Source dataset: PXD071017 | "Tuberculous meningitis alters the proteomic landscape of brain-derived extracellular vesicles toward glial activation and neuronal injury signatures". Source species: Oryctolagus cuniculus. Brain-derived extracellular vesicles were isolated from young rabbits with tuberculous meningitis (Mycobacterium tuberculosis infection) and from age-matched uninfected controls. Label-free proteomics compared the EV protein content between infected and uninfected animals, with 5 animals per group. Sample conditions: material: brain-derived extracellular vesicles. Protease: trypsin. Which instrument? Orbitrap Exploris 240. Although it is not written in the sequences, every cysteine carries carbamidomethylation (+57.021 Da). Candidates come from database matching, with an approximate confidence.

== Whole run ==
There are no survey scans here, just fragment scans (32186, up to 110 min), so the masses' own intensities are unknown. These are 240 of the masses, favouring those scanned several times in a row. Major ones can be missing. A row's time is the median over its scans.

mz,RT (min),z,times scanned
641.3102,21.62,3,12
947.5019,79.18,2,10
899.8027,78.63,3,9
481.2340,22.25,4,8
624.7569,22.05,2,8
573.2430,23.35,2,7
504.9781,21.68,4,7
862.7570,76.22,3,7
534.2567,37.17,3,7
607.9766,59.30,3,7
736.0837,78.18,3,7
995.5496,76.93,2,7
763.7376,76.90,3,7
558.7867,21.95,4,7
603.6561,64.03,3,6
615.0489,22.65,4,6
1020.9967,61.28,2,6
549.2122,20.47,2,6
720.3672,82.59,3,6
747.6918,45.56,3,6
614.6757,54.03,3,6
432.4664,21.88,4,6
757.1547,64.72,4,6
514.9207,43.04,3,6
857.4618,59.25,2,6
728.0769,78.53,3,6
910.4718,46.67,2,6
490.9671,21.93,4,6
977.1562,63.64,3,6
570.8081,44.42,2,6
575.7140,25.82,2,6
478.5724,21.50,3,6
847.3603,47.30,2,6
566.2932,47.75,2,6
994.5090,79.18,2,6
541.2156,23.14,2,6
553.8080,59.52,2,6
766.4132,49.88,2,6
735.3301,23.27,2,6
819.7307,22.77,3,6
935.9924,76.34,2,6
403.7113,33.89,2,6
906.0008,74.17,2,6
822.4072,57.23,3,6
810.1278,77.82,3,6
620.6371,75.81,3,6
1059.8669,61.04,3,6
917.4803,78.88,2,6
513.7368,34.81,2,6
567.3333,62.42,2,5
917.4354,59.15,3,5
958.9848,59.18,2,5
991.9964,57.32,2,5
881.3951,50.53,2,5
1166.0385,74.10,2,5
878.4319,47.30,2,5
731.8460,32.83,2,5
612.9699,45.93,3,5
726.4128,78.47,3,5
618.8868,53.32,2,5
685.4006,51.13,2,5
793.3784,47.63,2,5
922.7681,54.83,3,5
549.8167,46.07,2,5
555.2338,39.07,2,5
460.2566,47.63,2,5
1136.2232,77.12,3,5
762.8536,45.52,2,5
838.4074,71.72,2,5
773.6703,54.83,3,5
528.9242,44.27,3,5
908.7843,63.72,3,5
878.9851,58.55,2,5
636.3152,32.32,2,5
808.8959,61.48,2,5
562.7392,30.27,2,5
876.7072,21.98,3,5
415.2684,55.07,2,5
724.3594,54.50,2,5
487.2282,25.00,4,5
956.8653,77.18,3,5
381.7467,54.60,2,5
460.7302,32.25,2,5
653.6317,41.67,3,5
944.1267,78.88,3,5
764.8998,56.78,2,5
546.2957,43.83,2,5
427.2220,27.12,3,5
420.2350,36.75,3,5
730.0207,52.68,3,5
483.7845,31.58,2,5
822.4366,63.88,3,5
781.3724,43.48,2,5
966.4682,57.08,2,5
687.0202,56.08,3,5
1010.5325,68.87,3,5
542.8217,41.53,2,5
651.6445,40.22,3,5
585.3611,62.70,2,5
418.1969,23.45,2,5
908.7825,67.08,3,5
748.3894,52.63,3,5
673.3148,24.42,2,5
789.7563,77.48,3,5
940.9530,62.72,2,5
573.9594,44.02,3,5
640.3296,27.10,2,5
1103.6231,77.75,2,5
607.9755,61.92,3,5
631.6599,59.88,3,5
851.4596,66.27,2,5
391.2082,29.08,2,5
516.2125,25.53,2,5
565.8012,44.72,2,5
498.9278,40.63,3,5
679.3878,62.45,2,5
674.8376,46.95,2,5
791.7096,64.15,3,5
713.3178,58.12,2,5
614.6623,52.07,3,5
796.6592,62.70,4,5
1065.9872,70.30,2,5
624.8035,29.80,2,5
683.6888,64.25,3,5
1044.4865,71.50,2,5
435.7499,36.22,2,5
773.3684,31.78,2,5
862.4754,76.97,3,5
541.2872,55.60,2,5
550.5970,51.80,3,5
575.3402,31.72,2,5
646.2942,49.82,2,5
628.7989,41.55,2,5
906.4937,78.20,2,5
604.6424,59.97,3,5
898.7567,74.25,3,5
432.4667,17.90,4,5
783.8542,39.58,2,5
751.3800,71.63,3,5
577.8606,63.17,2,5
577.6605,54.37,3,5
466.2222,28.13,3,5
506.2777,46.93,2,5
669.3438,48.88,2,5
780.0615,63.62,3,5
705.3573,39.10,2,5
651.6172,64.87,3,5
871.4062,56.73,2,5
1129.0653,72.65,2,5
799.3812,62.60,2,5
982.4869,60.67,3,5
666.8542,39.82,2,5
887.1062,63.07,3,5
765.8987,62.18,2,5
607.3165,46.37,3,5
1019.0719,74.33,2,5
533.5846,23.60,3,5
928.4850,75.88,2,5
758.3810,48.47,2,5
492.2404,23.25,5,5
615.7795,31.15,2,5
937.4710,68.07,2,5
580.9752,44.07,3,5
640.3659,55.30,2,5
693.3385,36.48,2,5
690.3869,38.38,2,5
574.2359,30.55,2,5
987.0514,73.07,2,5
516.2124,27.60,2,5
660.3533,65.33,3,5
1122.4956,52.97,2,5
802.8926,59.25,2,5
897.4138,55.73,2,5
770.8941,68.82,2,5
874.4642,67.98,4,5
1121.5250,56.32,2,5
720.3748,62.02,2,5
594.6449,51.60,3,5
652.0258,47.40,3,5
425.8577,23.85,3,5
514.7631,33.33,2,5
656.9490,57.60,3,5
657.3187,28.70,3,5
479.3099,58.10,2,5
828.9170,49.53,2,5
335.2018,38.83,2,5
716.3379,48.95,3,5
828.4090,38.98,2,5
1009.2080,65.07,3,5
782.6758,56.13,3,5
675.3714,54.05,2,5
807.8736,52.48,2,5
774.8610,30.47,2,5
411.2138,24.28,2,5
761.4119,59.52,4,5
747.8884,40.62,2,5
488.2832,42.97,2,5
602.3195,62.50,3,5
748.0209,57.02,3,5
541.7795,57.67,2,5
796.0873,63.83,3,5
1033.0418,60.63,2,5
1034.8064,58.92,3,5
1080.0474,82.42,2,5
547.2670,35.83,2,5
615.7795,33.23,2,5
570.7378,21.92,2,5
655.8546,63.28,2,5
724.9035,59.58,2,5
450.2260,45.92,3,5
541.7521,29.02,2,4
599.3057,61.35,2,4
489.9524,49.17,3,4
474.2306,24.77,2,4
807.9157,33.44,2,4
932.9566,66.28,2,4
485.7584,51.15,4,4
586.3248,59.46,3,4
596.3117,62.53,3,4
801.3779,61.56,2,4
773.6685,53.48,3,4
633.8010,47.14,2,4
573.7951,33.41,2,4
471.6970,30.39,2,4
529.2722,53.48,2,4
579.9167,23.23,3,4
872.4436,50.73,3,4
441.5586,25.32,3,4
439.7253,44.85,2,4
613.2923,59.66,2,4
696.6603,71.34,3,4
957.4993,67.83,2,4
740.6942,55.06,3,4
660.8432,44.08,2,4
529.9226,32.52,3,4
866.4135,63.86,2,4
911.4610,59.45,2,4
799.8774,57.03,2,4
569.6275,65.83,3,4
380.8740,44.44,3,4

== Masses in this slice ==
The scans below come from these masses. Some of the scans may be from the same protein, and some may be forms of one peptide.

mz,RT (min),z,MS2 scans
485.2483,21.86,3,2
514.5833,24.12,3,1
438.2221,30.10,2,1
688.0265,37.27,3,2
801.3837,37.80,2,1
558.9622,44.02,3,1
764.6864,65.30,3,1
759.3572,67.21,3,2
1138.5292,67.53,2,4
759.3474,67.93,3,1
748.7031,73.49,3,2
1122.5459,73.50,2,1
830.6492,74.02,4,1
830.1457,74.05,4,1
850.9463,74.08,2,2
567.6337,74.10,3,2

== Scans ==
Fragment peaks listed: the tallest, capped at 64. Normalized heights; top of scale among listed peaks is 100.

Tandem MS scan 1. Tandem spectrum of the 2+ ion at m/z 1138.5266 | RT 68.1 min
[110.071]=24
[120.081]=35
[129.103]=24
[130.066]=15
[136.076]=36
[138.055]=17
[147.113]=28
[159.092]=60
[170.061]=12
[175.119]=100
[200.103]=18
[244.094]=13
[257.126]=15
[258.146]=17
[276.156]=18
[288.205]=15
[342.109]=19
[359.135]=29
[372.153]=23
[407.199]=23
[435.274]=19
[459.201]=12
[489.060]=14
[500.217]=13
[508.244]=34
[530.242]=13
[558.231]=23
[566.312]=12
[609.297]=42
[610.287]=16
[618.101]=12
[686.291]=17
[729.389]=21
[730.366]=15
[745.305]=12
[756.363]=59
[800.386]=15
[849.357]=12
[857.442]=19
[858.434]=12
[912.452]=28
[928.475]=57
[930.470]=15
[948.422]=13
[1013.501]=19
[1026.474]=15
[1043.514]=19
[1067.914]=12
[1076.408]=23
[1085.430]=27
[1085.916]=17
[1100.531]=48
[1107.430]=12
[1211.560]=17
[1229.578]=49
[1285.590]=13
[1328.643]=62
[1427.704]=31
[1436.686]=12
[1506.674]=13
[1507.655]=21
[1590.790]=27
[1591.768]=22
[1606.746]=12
What each peak is:
120.081 Imm-F
129.103 y1-18
136.076 Imm-Y
147.113 y1
159.092 Imm-W
200.103 internal AQ
244.094 internal GDA
257.126 internal GAQ
258.146 y2-18
276.156 y2
359.135 b3
407.199 y3
508.244 y4
558.231 b6
609.297 y5
686.291 b7
756.363 y6
849.357 b8
912.452 y8
948.422 b9
1013.501 y9
1100.531 y10
1211.560 y11-18
1229.578 y11
1328.643 y12
1427.704 y13
1590.790 y14
Possible identities:
1. WGDAGAQYVVESTGVFTTMEK (high)
Protein: a variant or close relative of Glyceraldehyde-3-phosphate dehydrogenase (GAPDH, P46406)

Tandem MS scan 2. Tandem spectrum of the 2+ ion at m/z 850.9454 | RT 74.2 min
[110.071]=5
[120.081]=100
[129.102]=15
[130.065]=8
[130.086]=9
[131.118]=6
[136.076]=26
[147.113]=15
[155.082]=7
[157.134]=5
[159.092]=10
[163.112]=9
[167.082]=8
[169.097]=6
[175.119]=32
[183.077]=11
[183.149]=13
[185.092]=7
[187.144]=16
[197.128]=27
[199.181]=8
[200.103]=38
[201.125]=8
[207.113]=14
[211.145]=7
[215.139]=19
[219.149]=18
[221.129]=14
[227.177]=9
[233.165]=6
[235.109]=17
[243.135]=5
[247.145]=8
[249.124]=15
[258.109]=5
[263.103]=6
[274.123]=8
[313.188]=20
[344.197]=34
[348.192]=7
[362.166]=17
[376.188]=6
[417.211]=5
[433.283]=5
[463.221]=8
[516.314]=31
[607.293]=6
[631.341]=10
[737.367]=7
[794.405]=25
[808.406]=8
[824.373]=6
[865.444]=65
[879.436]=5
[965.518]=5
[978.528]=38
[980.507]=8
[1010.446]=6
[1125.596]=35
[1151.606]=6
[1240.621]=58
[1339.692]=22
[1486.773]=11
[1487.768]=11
What each peak is:
120.081 Imm-F
136.076 Imm-Y
175.119 y1
187.144 a2
197.128 b2-18
207.113 internal AY-28
215.139 b2
219.149 internal FV-28
221.129 internal TF-28
235.109 internal AY
243.135 internal IE
247.145 internal FV
249.124 internal TF
263.103 internal DF
344.197 b3-18
348.192 internal TFV
376.188 internal DFI
463.221 internal TFVD
516.314 y4
631.341 y5
794.405 y6
865.444 y7
978.528 y8
1125.596 y9
1240.621 y10
1339.692 y11
Possible identities:
1. ITFVDFIAYDVIER (high)
Protein: Glutathione S-transferase (GSTM2, G1TNI4)

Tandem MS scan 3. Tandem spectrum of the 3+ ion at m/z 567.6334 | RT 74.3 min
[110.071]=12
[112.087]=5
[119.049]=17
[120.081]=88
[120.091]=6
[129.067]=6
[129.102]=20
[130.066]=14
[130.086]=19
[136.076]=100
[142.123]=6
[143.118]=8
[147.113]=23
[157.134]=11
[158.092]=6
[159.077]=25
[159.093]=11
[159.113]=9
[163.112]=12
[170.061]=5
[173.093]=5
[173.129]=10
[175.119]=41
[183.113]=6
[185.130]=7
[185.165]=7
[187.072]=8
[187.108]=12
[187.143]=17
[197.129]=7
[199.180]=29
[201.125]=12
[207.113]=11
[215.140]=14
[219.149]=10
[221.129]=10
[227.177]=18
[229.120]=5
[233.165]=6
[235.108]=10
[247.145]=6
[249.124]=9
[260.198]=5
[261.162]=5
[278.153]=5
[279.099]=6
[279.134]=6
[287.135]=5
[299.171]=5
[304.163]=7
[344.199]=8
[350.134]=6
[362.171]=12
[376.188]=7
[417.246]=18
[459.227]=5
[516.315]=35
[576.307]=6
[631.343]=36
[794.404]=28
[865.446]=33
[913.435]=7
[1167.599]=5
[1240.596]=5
Same neutral mass as scan 2, at another charge and at about the same time. Shared peaks include scan 2's b2, y1, y4, y5, y6 and y7.
What each peak is:
112.087 Imm-R-17
120.081 Imm-F
136.076 Imm-Y
157.134 internal IA-28
158.092 y1-17
175.119 y1
185.130 internal IA
187.143 a2
197.129 b2-18
207.113 internal AY-28
215.140 b2
219.149 internal FV-28
221.129 internal TF-28
233.165 internal FI-28
235.108 internal AY
247.145 internal FV
249.124 internal TF
261.162 internal FI
279.099 internal YD
287.135 y2-17
304.163 y2
344.199 b3-18
350.134 internal AYD
362.171 internal FVD
376.188 internal DFI
417.246 y3
516.315 y4
576.307 b5
631.343 y5
794.404 y6
865.446 y7
Possible identities:
1. ITFVDFIAYDVIER (high)
Protein: Glutathione S-transferase (GSTM2, G1TNI4)

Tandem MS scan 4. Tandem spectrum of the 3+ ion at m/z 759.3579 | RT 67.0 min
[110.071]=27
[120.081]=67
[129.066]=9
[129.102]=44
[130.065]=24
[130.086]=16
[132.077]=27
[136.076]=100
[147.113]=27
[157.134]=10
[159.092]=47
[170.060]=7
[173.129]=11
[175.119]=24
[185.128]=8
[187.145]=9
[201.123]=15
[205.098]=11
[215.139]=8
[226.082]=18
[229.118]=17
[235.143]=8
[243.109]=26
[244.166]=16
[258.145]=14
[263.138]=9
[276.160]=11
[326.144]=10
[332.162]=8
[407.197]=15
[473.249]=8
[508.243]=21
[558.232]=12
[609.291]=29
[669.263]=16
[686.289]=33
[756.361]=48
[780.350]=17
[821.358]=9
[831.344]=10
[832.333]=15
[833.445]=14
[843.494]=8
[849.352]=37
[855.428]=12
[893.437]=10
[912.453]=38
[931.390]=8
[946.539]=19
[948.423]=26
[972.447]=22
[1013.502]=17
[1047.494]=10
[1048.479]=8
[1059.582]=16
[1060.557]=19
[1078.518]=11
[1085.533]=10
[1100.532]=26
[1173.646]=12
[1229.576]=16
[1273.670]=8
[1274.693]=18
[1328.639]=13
The same neutral mass as scan 1, at another charge. Recurring here: that scan's y4, y5, y6, y8, y9, y10, y11 and y12.
What each peak is:
120.081 Imm-F
129.066 internal AG
129.102 y1-18
130.086 y1-17
136.076 Imm-Y
147.113 y1
159.092 Imm-W
201.123 internal VE-28
229.118 internal VE
235.143 internal YV-28
258.145 y2-18
263.138 internal YV
276.160 y2
407.197 y3
508.243 y4
558.232 b6
609.291 y5
669.263 b7-17
686.289 b7
756.361 y6
821.358 a8
831.344 b8-18
832.333 b8-17
849.352 b8
855.428 y7
912.453 y8
931.390 b9-17
948.423 b9
1013.502 y9
1047.494 b10
1100.532 y10
1229.576 y11
1328.639 y12
Possible identities:
1. WGDAGAQYVVESTGVFTTMEK (high)
Protein: a variant or close relative of Glyceraldehyde-3-phosphate dehydrogenase (GAPDH, P46406)
Likely also present: HLYTLDGGDIINALCFSPNR (3+), giving y1 175.119, y4 473.249, y6 780.350, y7 893.437, b9 972.447, y9 1078.518, b10 1085.533

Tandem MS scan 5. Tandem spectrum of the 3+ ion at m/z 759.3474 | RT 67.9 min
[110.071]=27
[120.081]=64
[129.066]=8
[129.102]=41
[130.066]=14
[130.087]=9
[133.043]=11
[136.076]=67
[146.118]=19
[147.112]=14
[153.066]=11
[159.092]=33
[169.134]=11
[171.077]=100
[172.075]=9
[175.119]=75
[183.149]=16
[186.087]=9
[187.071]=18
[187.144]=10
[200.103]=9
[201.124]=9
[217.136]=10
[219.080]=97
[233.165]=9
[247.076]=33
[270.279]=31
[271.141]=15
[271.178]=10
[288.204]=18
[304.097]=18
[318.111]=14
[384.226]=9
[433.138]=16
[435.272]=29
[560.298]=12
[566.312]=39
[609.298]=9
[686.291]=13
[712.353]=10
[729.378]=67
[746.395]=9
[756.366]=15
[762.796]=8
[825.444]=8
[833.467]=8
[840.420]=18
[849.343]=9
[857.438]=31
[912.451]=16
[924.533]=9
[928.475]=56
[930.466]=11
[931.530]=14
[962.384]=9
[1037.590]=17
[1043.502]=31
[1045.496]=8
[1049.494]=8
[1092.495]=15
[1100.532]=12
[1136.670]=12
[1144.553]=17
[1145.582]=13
The same neutral mass as scan 1, at another charge and at about the same time. Recurring here: scan 1's b7, b8, y1, y5, y6, y8 and y10.
What each peak is:
120.081 Imm-F
129.102 y1-18
130.066 y2-17(2+)
130.087 y1-17
136.076 Imm-Y
147.112 y1
159.092 Imm-W
200.103 internal AGA
609.298 y5
686.291 b7
756.366 y6
849.343 b8
912.451 y8
1045.496 y20(2+)
1100.532 y10
Possible identities:
1. WGDAGAQYVVESTGVFTTMEK (fairly high)
Protein: a variant or close relative of Glyceraldehyde-3-phosphate dehydrogenase (GAPDH, P46406)

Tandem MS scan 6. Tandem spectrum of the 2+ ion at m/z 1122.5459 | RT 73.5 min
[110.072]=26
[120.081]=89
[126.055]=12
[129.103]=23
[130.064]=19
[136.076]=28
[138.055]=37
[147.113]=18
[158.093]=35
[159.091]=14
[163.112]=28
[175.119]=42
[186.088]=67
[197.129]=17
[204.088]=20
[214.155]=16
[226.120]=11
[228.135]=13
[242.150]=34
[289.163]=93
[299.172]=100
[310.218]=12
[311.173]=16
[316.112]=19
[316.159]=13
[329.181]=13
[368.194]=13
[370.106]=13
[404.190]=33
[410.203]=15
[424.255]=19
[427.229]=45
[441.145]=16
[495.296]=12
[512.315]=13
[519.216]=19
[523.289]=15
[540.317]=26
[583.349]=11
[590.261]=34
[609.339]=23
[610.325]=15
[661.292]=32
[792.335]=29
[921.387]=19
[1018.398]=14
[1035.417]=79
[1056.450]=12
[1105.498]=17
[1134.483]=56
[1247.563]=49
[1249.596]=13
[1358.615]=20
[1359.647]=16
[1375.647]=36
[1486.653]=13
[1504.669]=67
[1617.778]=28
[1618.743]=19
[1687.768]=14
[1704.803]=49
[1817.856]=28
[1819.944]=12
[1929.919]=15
What each peak is:
158.093 a2
175.119 y1
186.088 b2
214.155 internal IQ-28
242.150 internal IQ
289.163 y2
299.172 b3
311.173 internal QLS-18
329.181 internal QLS
404.190 y3
410.203 b4-17
427.229 b4
519.216 y4
523.289 b5-17
540.317 b5
590.261 y5
609.339 b6-18
610.325 b6-17
661.292 y6
792.335 y7
921.387 y8
1018.398 y9-17
1035.417 y9
1134.483 y10
1247.563 y11
1358.615 y12-17
1375.647 y12
1486.653 y13-18
1504.669 y13
1617.778 y14
1687.768 y15-17
1704.803 y15
1817.856 y16
Possible identities:
1. NAIQLSIEQLVNEMAADDNR (high)
Protein: A-kinase anchoring protein 5 (AKAP5, G1TYZ6)

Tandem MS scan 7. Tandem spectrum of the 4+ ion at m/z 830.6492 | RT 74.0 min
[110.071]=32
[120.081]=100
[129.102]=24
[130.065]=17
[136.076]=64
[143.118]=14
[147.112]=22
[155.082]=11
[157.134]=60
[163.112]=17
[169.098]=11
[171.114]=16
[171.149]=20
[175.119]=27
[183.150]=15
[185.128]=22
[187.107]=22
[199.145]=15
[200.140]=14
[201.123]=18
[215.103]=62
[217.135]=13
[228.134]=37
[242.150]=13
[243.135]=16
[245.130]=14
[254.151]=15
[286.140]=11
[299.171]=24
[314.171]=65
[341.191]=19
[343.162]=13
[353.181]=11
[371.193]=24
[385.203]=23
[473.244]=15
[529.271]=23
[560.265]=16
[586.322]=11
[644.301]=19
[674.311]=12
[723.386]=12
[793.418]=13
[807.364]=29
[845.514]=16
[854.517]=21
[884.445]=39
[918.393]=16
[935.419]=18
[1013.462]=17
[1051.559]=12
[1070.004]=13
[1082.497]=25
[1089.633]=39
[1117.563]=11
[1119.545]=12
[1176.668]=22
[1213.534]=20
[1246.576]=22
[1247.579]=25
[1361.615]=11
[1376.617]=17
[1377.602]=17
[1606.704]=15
What each peak is:
110.071 Imm-H
120.081 Imm-F
129.102 y1-18
136.076 Imm-Y
143.118 internal VA-28
147.112 y1
157.134 internal AI-28
171.114 internal VA
171.149 internal VV-28
185.128 internal AI
187.107 a2
199.145 internal VV
200.140 internal IN-28
215.103 b2
217.135 internal PF-28
228.134 internal IN
245.130 internal PF
299.171 internal AIN
314.171 b3
341.191 y3
343.162 internal IND
529.271 y5
586.322 internal PFIDL
644.301 y6
723.386 internal PFIDLH
807.364 y7
918.393 y8-17
935.419 y8
1082.497 y9
1213.534 y10
1246.576 y20(2+)
1606.704 y13
Possible identities:
1. VDVVAINDPFIDLHYMVYMFQYDSTHGK isolated at M+2 (medium)
2. VDVVAIN(+0.98)DPFIDLHYMVYMFQYDSTHGK isolated at M+1 (very low)
The extra dalton could be deamidation or an isotope peak.
Protein: Glyceraldehyde-3-phosphate dehydrogenase (GAPDH, P46406)

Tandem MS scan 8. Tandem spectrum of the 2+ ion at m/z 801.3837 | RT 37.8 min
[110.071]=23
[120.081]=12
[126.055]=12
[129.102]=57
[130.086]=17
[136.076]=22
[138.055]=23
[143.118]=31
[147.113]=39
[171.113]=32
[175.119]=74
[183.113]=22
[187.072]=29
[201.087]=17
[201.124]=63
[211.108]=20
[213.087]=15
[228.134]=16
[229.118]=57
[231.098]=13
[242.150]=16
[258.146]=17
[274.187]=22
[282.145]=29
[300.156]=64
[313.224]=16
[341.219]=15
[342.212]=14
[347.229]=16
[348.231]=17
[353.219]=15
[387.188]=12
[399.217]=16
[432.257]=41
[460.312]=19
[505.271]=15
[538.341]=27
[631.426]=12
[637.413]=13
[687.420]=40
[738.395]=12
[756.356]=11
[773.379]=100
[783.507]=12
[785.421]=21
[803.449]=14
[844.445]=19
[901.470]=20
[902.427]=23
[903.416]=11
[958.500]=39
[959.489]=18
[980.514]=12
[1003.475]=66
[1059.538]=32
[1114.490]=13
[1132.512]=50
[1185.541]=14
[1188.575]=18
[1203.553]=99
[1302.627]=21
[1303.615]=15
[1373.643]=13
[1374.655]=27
What each peak is:
143.118 internal VA-28
171.113 internal VA
175.119 y1
201.087 internal AE
201.124 a2
211.108 b2-18
213.087 internal ET-18
229.118 b2
231.098 internal ET
242.150 internal AVA
258.146 internal SGL
282.145 b3-18
300.156 b3
341.219 internal VAVA
387.188 y7(2+)
399.217 b4
432.257 y4
756.356 y7-17
773.379 y7
902.427 y8
1003.475 y9
1114.490 y10-18
1132.512 y10
1185.541 y11-18
1203.553 y11
1302.627 y12
1373.643 y13
Possible identities:
1. EVAVAETEPEDSGLR (high)
Protein: A-kinase anchoring protein 5 (AKAP5, G1TYZ6)
Likely also present: EVGEETGGPELSGVSR (2+), giving y5 505.271, y9 901.470, y10 958.500, y11 1059.538, y14 1374.655

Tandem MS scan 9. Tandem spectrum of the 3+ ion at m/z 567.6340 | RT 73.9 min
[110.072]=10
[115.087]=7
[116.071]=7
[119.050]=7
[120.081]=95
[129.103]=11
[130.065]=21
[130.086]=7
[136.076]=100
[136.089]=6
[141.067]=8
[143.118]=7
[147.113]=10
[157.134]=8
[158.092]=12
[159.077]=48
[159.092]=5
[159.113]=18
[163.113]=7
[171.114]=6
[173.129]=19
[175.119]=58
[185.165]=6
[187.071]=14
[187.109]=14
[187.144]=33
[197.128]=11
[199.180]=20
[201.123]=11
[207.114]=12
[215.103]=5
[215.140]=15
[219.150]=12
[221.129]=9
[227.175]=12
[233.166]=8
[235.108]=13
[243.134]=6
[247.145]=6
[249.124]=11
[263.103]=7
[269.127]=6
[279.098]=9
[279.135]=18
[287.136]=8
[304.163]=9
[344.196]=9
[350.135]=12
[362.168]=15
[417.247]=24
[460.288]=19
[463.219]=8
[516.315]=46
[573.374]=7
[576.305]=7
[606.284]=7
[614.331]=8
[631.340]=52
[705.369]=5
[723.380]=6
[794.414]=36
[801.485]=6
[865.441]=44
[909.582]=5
Same precursor as scan 3 and at about the same time. Shared peaks include scan 3's b5, y1, y2, y3, y4, y5, y6 and y7.
What each peak is:
120.081 Imm-F
136.076 Imm-Y
158.092 y1-17
175.119 y1
187.109 internal VD-28
187.144 a2
197.128 b2-18
207.114 internal AY-28
215.103 internal VD
215.140 b2
219.150 internal FV-28
221.129 internal TF-28
235.108 internal AY
243.134 internal IE
247.145 internal FV
249.124 internal TF
263.103 internal DF
279.098 internal YD
287.136 y2-17
304.163 y2
344.196 b3-18
350.135 internal AYD
417.247 y3
463.219 internal TFVD
516.315 y4
576.305 b5
631.340 y5
705.369 b6-18
723.380 b6
794.414 y6
865.441 y7
Possible identities:
1. ITFVDFIAYDVIER (high)
Protein: Glutathione S-transferase (GSTM2, G1TNI4)

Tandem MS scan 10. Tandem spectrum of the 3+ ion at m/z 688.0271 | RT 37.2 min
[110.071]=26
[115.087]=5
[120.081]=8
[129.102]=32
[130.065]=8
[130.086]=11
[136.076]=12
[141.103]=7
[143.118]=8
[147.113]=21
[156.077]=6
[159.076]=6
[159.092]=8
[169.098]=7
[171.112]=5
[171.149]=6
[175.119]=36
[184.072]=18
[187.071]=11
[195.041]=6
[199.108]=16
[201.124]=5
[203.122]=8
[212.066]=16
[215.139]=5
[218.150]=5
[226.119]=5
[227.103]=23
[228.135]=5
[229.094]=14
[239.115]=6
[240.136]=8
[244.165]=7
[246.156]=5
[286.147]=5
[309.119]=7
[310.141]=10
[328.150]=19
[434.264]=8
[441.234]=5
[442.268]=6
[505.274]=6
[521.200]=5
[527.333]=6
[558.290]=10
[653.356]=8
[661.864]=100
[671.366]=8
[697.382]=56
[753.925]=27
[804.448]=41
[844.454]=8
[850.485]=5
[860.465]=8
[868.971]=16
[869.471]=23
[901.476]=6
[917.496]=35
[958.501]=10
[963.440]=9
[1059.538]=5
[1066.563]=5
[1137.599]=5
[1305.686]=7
What each peak is:
141.103 internal AP-28
159.076 internal AS
169.098 internal AP
175.119 y1
199.108 internal PE-28
212.066 b2-17
215.139 internal TL
227.103 internal PE
229.094 b2
240.136 internal APA
246.156 y2
309.119 b3-17
310.141 internal PET-18
328.150 internal PET
434.264 y8(2+)
441.234 internal PETL
527.333 y5
653.356 y13-17(2+)
661.864 y13(2+)
697.382 y14(2+)
753.925 y15(2+)
804.448 y16(2+)
850.485 y8-17
868.971 y17(2+)
869.471 y17(2+)+i
917.496 y18(2+)
1066.563 y10-17
1137.599 y11-17
1305.686 y13-17
Possible identities:
1. NNPETLAPAASESPRPALAR (high)
Protein: Na(+)/H(+) exchange regulatory cofactor NHE-RF1 (NHERF1, Q28619)

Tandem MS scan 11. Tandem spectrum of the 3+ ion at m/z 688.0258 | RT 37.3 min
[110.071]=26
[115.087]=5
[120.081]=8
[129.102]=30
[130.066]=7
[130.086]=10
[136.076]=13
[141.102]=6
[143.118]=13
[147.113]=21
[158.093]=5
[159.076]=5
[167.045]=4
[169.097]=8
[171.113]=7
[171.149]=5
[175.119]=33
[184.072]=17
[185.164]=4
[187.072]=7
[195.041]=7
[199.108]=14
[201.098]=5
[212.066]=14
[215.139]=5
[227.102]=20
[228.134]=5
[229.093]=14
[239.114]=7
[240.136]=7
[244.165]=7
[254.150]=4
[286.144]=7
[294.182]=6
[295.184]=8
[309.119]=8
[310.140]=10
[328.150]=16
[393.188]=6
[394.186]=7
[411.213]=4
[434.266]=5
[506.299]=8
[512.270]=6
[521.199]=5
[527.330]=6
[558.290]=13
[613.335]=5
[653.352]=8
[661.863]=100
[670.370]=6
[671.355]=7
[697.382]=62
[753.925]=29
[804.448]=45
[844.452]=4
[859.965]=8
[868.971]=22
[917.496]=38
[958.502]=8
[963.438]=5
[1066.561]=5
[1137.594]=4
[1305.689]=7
The same precursor as scan 10 and at about the same time. Shared peaks include scan 10's y5, y8(2+), y13(2+), y14(2+), y15(2+), y16(2+), y17(2+) and y18(2+).
What each peak is:
141.102 internal AP-28
158.093 y1-17
159.076 internal AS
169.097 internal AP
175.119 y1
199.108 internal PE-28
201.098 a2
212.066 b2-17
215.139 internal TL
227.102 internal PE
229.093 b2
240.136 internal APA
309.119 b3-17
310.140 internal PET-18
328.150 internal PET
434.266 y8(2+)
512.270 internal PETLA
527.330 y5
613.335 y12(2+)
653.352 y13-17(2+)
661.863 y13(2+)
697.382 y14(2+)
753.925 y15(2+)
804.448 y16(2+)
859.965 y17-18(2+)
868.971 y17(2+)
917.496 y18(2+)
1066.561 y10-17
1137.594 y11-17
1305.689 y13-17
Possible identities:
1. NNPETLAPAASESPRPALAR (high)
Protein: Na(+)/H(+) exchange regulatory cofactor NHE-RF1 (NHERF1, Q28619)

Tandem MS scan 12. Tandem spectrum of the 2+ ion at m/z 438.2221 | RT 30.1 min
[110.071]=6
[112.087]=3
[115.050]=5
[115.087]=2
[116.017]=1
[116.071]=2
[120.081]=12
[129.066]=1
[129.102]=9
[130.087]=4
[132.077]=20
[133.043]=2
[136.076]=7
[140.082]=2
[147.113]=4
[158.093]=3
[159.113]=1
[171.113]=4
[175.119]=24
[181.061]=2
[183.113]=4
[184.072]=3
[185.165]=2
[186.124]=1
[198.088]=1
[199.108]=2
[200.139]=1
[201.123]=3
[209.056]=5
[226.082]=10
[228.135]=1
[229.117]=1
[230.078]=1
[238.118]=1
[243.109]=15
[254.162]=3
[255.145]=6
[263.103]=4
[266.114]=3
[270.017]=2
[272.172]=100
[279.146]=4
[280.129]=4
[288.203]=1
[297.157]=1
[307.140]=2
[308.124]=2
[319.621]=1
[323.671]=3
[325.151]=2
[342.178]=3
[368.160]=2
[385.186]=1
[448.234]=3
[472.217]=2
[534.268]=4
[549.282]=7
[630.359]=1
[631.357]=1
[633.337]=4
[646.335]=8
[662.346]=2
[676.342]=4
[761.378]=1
What each peak is:
112.087 Imm-R-17
120.081 Imm-F
158.093 y1-17
175.119 y1
200.139 internal QV-28
226.082 b2-17
228.135 internal QV
243.109 b2
254.162 y2-18
255.145 y2-17
263.103 internal FD
272.172 y2
325.151 b3-17
342.178 b3
472.217 b4-17
534.268 y4
633.337 y5
Possible identities:
1. NQVFDPR (high)
Protein: Glutathione S-transferase (GSTM2, G1TNI4)

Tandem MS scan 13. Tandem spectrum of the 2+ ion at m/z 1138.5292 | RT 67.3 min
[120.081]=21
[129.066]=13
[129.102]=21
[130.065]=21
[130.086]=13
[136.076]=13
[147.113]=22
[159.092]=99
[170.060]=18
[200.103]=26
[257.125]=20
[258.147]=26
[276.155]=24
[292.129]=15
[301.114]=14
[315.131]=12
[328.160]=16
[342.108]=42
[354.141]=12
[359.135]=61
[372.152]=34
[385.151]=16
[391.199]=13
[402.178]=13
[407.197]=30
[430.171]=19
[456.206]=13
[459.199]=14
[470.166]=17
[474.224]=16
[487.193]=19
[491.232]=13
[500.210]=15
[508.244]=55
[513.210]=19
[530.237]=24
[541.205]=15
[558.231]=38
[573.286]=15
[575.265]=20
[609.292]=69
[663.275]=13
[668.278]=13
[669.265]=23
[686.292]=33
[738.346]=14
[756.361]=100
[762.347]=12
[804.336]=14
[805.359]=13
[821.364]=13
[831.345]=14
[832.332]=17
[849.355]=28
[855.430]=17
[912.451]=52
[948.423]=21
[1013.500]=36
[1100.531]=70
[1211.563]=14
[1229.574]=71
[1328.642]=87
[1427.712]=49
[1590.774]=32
Same precursor as scan 1. Recurring here: scan 1's y6, y8, y9, y10, y11, y12, y13 and y14.
What each peak is:
120.081 Imm-F
129.066 internal AG
129.102 y1-18
130.086 y1-17
136.076 Imm-Y
147.113 y1
159.092 Imm-W
200.103 internal AQ
257.125 internal GAQ
258.147 y2-18
276.155 y2
292.129 internal QY
301.114 internal GDAG
315.131 internal DAGA
328.160 internal AGAQ
359.135 b3
391.199 internal QYV
402.178 a4
407.197 y3
430.171 b4
459.199 a5
487.193 b5
508.244 y4
530.237 a6
558.231 b6
609.292 y5
668.278 b7-18
669.265 b7-17
686.292 b7
738.346 y6-18
756.361 y6
821.364 a8
831.345 b8-18
832.332 b8-17
849.355 b8
855.430 y7
912.451 y8
948.423 b9
1013.500 y9
1100.531 y10
1211.563 y11-18
1229.574 y11
1328.642 y12
1427.712 y13
1590.774 y14
Possible identities:
1. WGDAGAQYVVESTGVFTTMEK (high)
Protein: a variant or close relative of Glyceraldehyde-3-phosphate dehydrogenase (GAPDH, P46406)

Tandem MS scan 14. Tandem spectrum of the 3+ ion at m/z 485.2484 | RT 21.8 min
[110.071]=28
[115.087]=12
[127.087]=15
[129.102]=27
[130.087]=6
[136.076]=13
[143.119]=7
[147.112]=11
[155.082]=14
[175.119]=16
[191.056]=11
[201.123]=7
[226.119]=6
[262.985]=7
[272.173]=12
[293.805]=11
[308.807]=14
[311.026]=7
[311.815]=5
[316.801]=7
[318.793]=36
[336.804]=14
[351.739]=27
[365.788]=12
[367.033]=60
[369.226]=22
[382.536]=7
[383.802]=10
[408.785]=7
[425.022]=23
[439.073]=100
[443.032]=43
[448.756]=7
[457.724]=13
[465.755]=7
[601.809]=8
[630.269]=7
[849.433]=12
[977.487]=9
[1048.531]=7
What each peak is:
110.071 Imm-H
127.087 a2
155.082 b2
175.119 y1
226.119 internal GPA
272.173 y2
369.226 y3
601.809 y13(2+)
849.433 y8
977.487 y10
1048.531 y11
Possible identities:
1. PGPGPAGAGASHQPPR (high)
Protein: A-kinase anchoring protein 5 (AKAP5, G1TYZ6)

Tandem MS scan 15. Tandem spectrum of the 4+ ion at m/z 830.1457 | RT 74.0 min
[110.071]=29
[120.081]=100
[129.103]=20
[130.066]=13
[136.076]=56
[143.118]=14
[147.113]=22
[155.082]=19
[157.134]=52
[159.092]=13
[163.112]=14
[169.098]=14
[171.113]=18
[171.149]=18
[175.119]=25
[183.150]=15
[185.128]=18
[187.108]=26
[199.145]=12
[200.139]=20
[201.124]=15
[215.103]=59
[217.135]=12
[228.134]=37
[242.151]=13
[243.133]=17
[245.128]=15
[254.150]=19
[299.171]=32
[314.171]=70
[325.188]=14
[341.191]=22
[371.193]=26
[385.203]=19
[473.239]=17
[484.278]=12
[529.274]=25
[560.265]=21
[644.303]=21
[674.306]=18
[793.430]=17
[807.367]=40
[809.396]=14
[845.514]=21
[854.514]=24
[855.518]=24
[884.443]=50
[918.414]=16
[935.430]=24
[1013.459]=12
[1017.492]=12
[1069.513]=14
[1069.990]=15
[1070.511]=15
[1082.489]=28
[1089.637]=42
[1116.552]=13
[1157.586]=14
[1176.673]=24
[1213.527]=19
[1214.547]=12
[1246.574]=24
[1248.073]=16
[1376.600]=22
What each peak is:
110.071 Imm-H
120.081 Imm-F
129.103 y1-18
136.076 Imm-Y
143.118 internal VA-28
147.113 y1
157.134 internal AI-28
171.113 internal VA
171.149 internal VV-28
185.128 internal AI
187.108 a2
199.145 internal VV
200.139 internal IN-28
215.103 b2
217.135 internal PF-28
228.134 internal IN
245.128 internal PF
299.171 internal AIN
314.171 b3
341.191 y3
473.239 internal DPFI
484.278 b5
529.274 y5
644.303 y6
807.367 y7
809.396 b8-17
935.430 y8
1082.489 y9
1213.527 y10
1246.574 y20(2+)
1376.600 y11
Possible identities:
1. VDVVAINDPFIDLHYMVYMFQYDSTHGK (fairly high)
Protein: Glyceraldehyde-3-phosphate dehydrogenase (GAPDH, P46406)
Likely also present: IEQLSPFPFDLLLK (2+), giving b2 243.133, b3 371.193, y7 845.514, y9 1089.637, y10 1176.673

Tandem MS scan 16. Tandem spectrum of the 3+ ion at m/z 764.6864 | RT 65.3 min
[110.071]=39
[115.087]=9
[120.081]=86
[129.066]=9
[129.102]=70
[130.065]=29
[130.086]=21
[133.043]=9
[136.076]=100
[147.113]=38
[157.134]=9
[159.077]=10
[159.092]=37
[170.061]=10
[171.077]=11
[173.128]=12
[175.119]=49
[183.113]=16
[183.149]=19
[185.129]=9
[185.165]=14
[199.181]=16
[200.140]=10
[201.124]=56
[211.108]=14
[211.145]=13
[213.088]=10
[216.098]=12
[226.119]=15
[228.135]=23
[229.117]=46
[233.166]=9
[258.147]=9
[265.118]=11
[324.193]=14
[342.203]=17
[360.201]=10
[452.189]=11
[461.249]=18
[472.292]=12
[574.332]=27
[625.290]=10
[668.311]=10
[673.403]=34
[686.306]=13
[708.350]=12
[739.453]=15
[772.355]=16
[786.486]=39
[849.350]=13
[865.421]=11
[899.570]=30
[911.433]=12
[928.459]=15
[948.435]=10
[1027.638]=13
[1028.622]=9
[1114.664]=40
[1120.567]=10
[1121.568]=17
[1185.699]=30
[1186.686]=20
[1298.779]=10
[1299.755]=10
Relative to scan 4, this peptide measures about 15.99 Da heavier. The peaks in common include scan 4's b8, b9 and y1. Moved by the same mass: scan 4's y5 to 625.290, y6 to 772.355, y8 to 928.459.
What each peak is:
120.081 Imm-F
129.102 y1-18
130.086 y1-17
136.076 Imm-Y
147.113 y1
159.092 Imm-W
258.147 y2-18
625.290 y5
772.355 y6
849.350 b8
911.433 y8-17
928.459 y8
948.435 b9
Possible identities:
1. WGDAGAQYVVESTGVFTTM(+15.99)EK (fairly high)
Protein: a variant or close relative of Glyceraldehyde-3-phosphate dehydrogenase (GAPDH, P46406)

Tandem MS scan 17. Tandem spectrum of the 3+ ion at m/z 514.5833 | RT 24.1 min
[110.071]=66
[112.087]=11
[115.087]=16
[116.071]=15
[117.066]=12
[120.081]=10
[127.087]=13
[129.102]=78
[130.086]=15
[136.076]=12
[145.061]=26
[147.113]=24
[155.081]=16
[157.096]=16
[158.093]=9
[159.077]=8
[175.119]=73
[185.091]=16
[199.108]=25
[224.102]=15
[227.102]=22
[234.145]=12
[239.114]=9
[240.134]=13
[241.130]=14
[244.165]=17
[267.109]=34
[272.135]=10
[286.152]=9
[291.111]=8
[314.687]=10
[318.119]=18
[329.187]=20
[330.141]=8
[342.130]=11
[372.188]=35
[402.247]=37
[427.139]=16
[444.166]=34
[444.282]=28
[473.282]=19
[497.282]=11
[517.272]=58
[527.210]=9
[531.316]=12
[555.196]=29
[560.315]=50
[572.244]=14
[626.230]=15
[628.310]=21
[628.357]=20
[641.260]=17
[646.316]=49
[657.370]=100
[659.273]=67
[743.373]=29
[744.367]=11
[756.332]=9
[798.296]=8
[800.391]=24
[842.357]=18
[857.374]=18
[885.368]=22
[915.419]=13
What each peak is:
112.087 Imm-R-17
117.066 a2
145.061 b2
158.093 y1-17
175.119 y1
286.152 y2-17
329.187 y6(2+)
330.141 b7(2+)
342.130 internal EDP
473.282 y4
560.315 y5
641.260 b7-18
657.370 y6
659.273 b7
756.332 b8
857.374 a9
885.368 b9
Possible identities:
1. SGGGREDPEPSGLQR (high)
Protein: Jupiter microtubule associated homolog 1 (G1TKI8)

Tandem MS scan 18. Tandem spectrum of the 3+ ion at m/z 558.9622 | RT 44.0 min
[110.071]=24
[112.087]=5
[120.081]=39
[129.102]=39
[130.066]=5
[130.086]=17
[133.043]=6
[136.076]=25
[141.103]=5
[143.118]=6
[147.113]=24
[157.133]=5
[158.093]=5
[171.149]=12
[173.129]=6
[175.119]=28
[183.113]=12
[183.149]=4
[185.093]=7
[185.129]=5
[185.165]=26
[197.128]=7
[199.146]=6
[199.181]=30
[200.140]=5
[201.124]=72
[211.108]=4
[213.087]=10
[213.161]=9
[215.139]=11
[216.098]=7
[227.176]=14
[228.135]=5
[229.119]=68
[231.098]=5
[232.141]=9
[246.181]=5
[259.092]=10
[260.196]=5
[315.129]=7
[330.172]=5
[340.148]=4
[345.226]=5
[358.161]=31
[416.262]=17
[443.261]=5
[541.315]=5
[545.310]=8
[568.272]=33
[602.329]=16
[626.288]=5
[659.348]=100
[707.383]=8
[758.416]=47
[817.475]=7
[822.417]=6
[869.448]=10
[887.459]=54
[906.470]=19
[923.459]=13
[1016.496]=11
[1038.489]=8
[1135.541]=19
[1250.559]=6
What each peak is:
112.087 Imm-R-17
120.081 Imm-F
129.102 y1-18
130.086 y1-17
147.113 y1
199.181 a2
227.176 b2
568.272 y9(2+)
707.383 y5
822.417 y6
923.459 y7
1038.489 y8
1135.541 y9
1250.559 y10
Possible identities:
1. LLVVDPDTDEQFRK (high)
Protein: Na(+)/H(+) exchange regulatory cofactor NHE-RF1 (NHERF1, Q28619)

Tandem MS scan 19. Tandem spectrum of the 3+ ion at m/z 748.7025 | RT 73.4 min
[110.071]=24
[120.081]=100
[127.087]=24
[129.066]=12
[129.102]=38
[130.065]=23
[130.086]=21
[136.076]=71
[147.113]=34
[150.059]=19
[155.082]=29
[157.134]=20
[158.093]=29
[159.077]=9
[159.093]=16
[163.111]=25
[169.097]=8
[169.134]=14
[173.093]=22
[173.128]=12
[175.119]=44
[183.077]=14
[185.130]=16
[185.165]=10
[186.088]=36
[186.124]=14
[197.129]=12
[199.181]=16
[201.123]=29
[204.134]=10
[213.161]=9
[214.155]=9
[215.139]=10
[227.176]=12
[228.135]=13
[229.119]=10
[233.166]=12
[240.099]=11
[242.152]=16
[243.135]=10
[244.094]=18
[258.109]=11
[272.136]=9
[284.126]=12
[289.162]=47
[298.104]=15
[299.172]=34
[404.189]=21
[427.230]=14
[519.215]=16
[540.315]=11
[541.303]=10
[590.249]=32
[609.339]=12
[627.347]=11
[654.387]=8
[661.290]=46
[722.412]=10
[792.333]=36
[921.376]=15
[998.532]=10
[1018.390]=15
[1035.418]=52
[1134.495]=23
Same neutral mass as scan 6, at another charge and at about the same time. Recurring here: that scan's y3, y4, y5, y6, y7, y8, y9 and y10.
What each peak is:
158.093 a2
175.119 y1
186.088 b2
258.109 internal AAD
272.136 y2-17
289.162 y2
299.172 b3
404.189 y3
427.230 b4
519.215 y4
540.315 b5
590.249 y5
609.339 b6-18
627.347 b6
661.290 y6
792.333 y7
921.376 y8
1018.390 y9-17
1035.418 y9
1134.495 y10
Possible identities:
1. NAIQLSIEQLVNEMAADDNR (high)
Protein: A-kinase anchoring protein 5 (AKAP5, G1TYZ6)

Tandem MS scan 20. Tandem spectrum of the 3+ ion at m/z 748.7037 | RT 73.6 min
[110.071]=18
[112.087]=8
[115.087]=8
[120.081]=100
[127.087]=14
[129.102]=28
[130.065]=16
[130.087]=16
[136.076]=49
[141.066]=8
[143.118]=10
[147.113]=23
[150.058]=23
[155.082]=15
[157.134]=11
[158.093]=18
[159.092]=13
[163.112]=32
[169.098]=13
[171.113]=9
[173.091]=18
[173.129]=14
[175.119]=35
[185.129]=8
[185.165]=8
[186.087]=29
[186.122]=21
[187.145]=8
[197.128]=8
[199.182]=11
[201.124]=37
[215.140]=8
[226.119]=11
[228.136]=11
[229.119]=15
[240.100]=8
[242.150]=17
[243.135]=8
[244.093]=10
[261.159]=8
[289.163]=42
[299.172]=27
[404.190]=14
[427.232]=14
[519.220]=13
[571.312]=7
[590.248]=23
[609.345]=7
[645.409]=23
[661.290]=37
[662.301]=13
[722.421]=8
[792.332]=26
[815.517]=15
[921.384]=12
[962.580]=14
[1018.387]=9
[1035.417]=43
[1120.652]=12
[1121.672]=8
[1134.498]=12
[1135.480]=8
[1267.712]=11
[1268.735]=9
Same precursor as scan 19 and at about the same time. Recurring here: that scan's y3, y4, y5, y6, y7, y8, y9 and y10.
What each peak is:
112.087 Imm-R-17
158.093 a2
175.119 y1
186.087 b2
289.163 y2
299.172 b3
404.190 y3
427.232 b4
519.220 y4
590.248 y5
661.290 y6
722.421 b7-18
792.332 y7
921.384 y8
1018.387 y9-17
1035.417 y9
1134.498 y10
Possible identities:
1. NAIQLSIEQLVNEMAADDNR (high)
Protein: A-kinase anchoring protein 5 (AKAP5, G1TYZ6)
Likely also present: EVFGTFGIPFLLR (2+), giving b2 229.119, y5 645.409, y7 815.517, y8 962.580, y10 1120.652

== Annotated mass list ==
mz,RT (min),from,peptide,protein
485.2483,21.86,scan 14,PGPGPAGAGASHQPPR,AKAP5
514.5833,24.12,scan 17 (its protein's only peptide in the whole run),SGGGREDPEPSGLQR,Jupiter microtubule associated homolog 1 (G1TKI8) (rests on one peptide)
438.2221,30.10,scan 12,NQVFDPR,GSTM2
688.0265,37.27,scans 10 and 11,NNPETLAPAASESPRPALAR,NHERF1
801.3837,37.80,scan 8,EVAVAETEPEDSGLR,AKAP5
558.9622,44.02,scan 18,LLVVDPDTDEQFRK,NHERF1
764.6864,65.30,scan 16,WGDAGAQYVVESTGVFTTM(+15.99)EK,a variant or close relative of GAPDH
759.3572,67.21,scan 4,WGDAGAQYVVESTGVFTTMEK,a variant or close relative of GAPDH
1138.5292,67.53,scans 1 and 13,WGDAGAQYVVESTGVFTTMEK,a variant or close relative of GAPDH
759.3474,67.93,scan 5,WGDAGAQYVVESTGVFTTMEK,a variant or close relative of GAPDH
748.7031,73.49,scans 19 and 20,NAIQLSIEQLVNEMAADDNR,AKAP5
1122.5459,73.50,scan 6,NAIQLSIEQLVNEMAADDNR,AKAP5
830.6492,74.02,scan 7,VDVVAINDPFIDLHYMVYMFQYDSTHGK isolated at M+2 (uncertain),GAPDH
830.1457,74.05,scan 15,VDVVAINDPFIDLHYMVYMFQYDSTHGK,GAPDH
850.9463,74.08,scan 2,ITFVDFIAYDVIER,GSTM2
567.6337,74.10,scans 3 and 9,ITFVDFIAYDVIER,GSTM2

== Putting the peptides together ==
- Scans 1, 4, 5, 7, 13, 15 and 16: 2 peptides of Glyceraldehyde-3-phosphate dehydrogenase (GAPDH, P46406) or of its close relatives.
- Scans 2, 3, 9 and 12: 2 peptides of Glutathione S-transferase (GSTM2, G1TNI4). These scans cover residues 153-173 of its 218 residues.
- Scans 6, 8, 14, 19 and 20: 3 peptides of A-kinase anchoring protein 5 (AKAP5, G1TYZ6). These scans cover residues 65-80, 282-296 and 378-397 of its 403 residues.
- Scans 10, 11 and 18: 2 peptides of Na(+)/H(+) exchange regulatory cofactor NHE-RF1 (NHERF1, Q28619). These scans cover residues 88-101 and 267-286 of its 358 residues.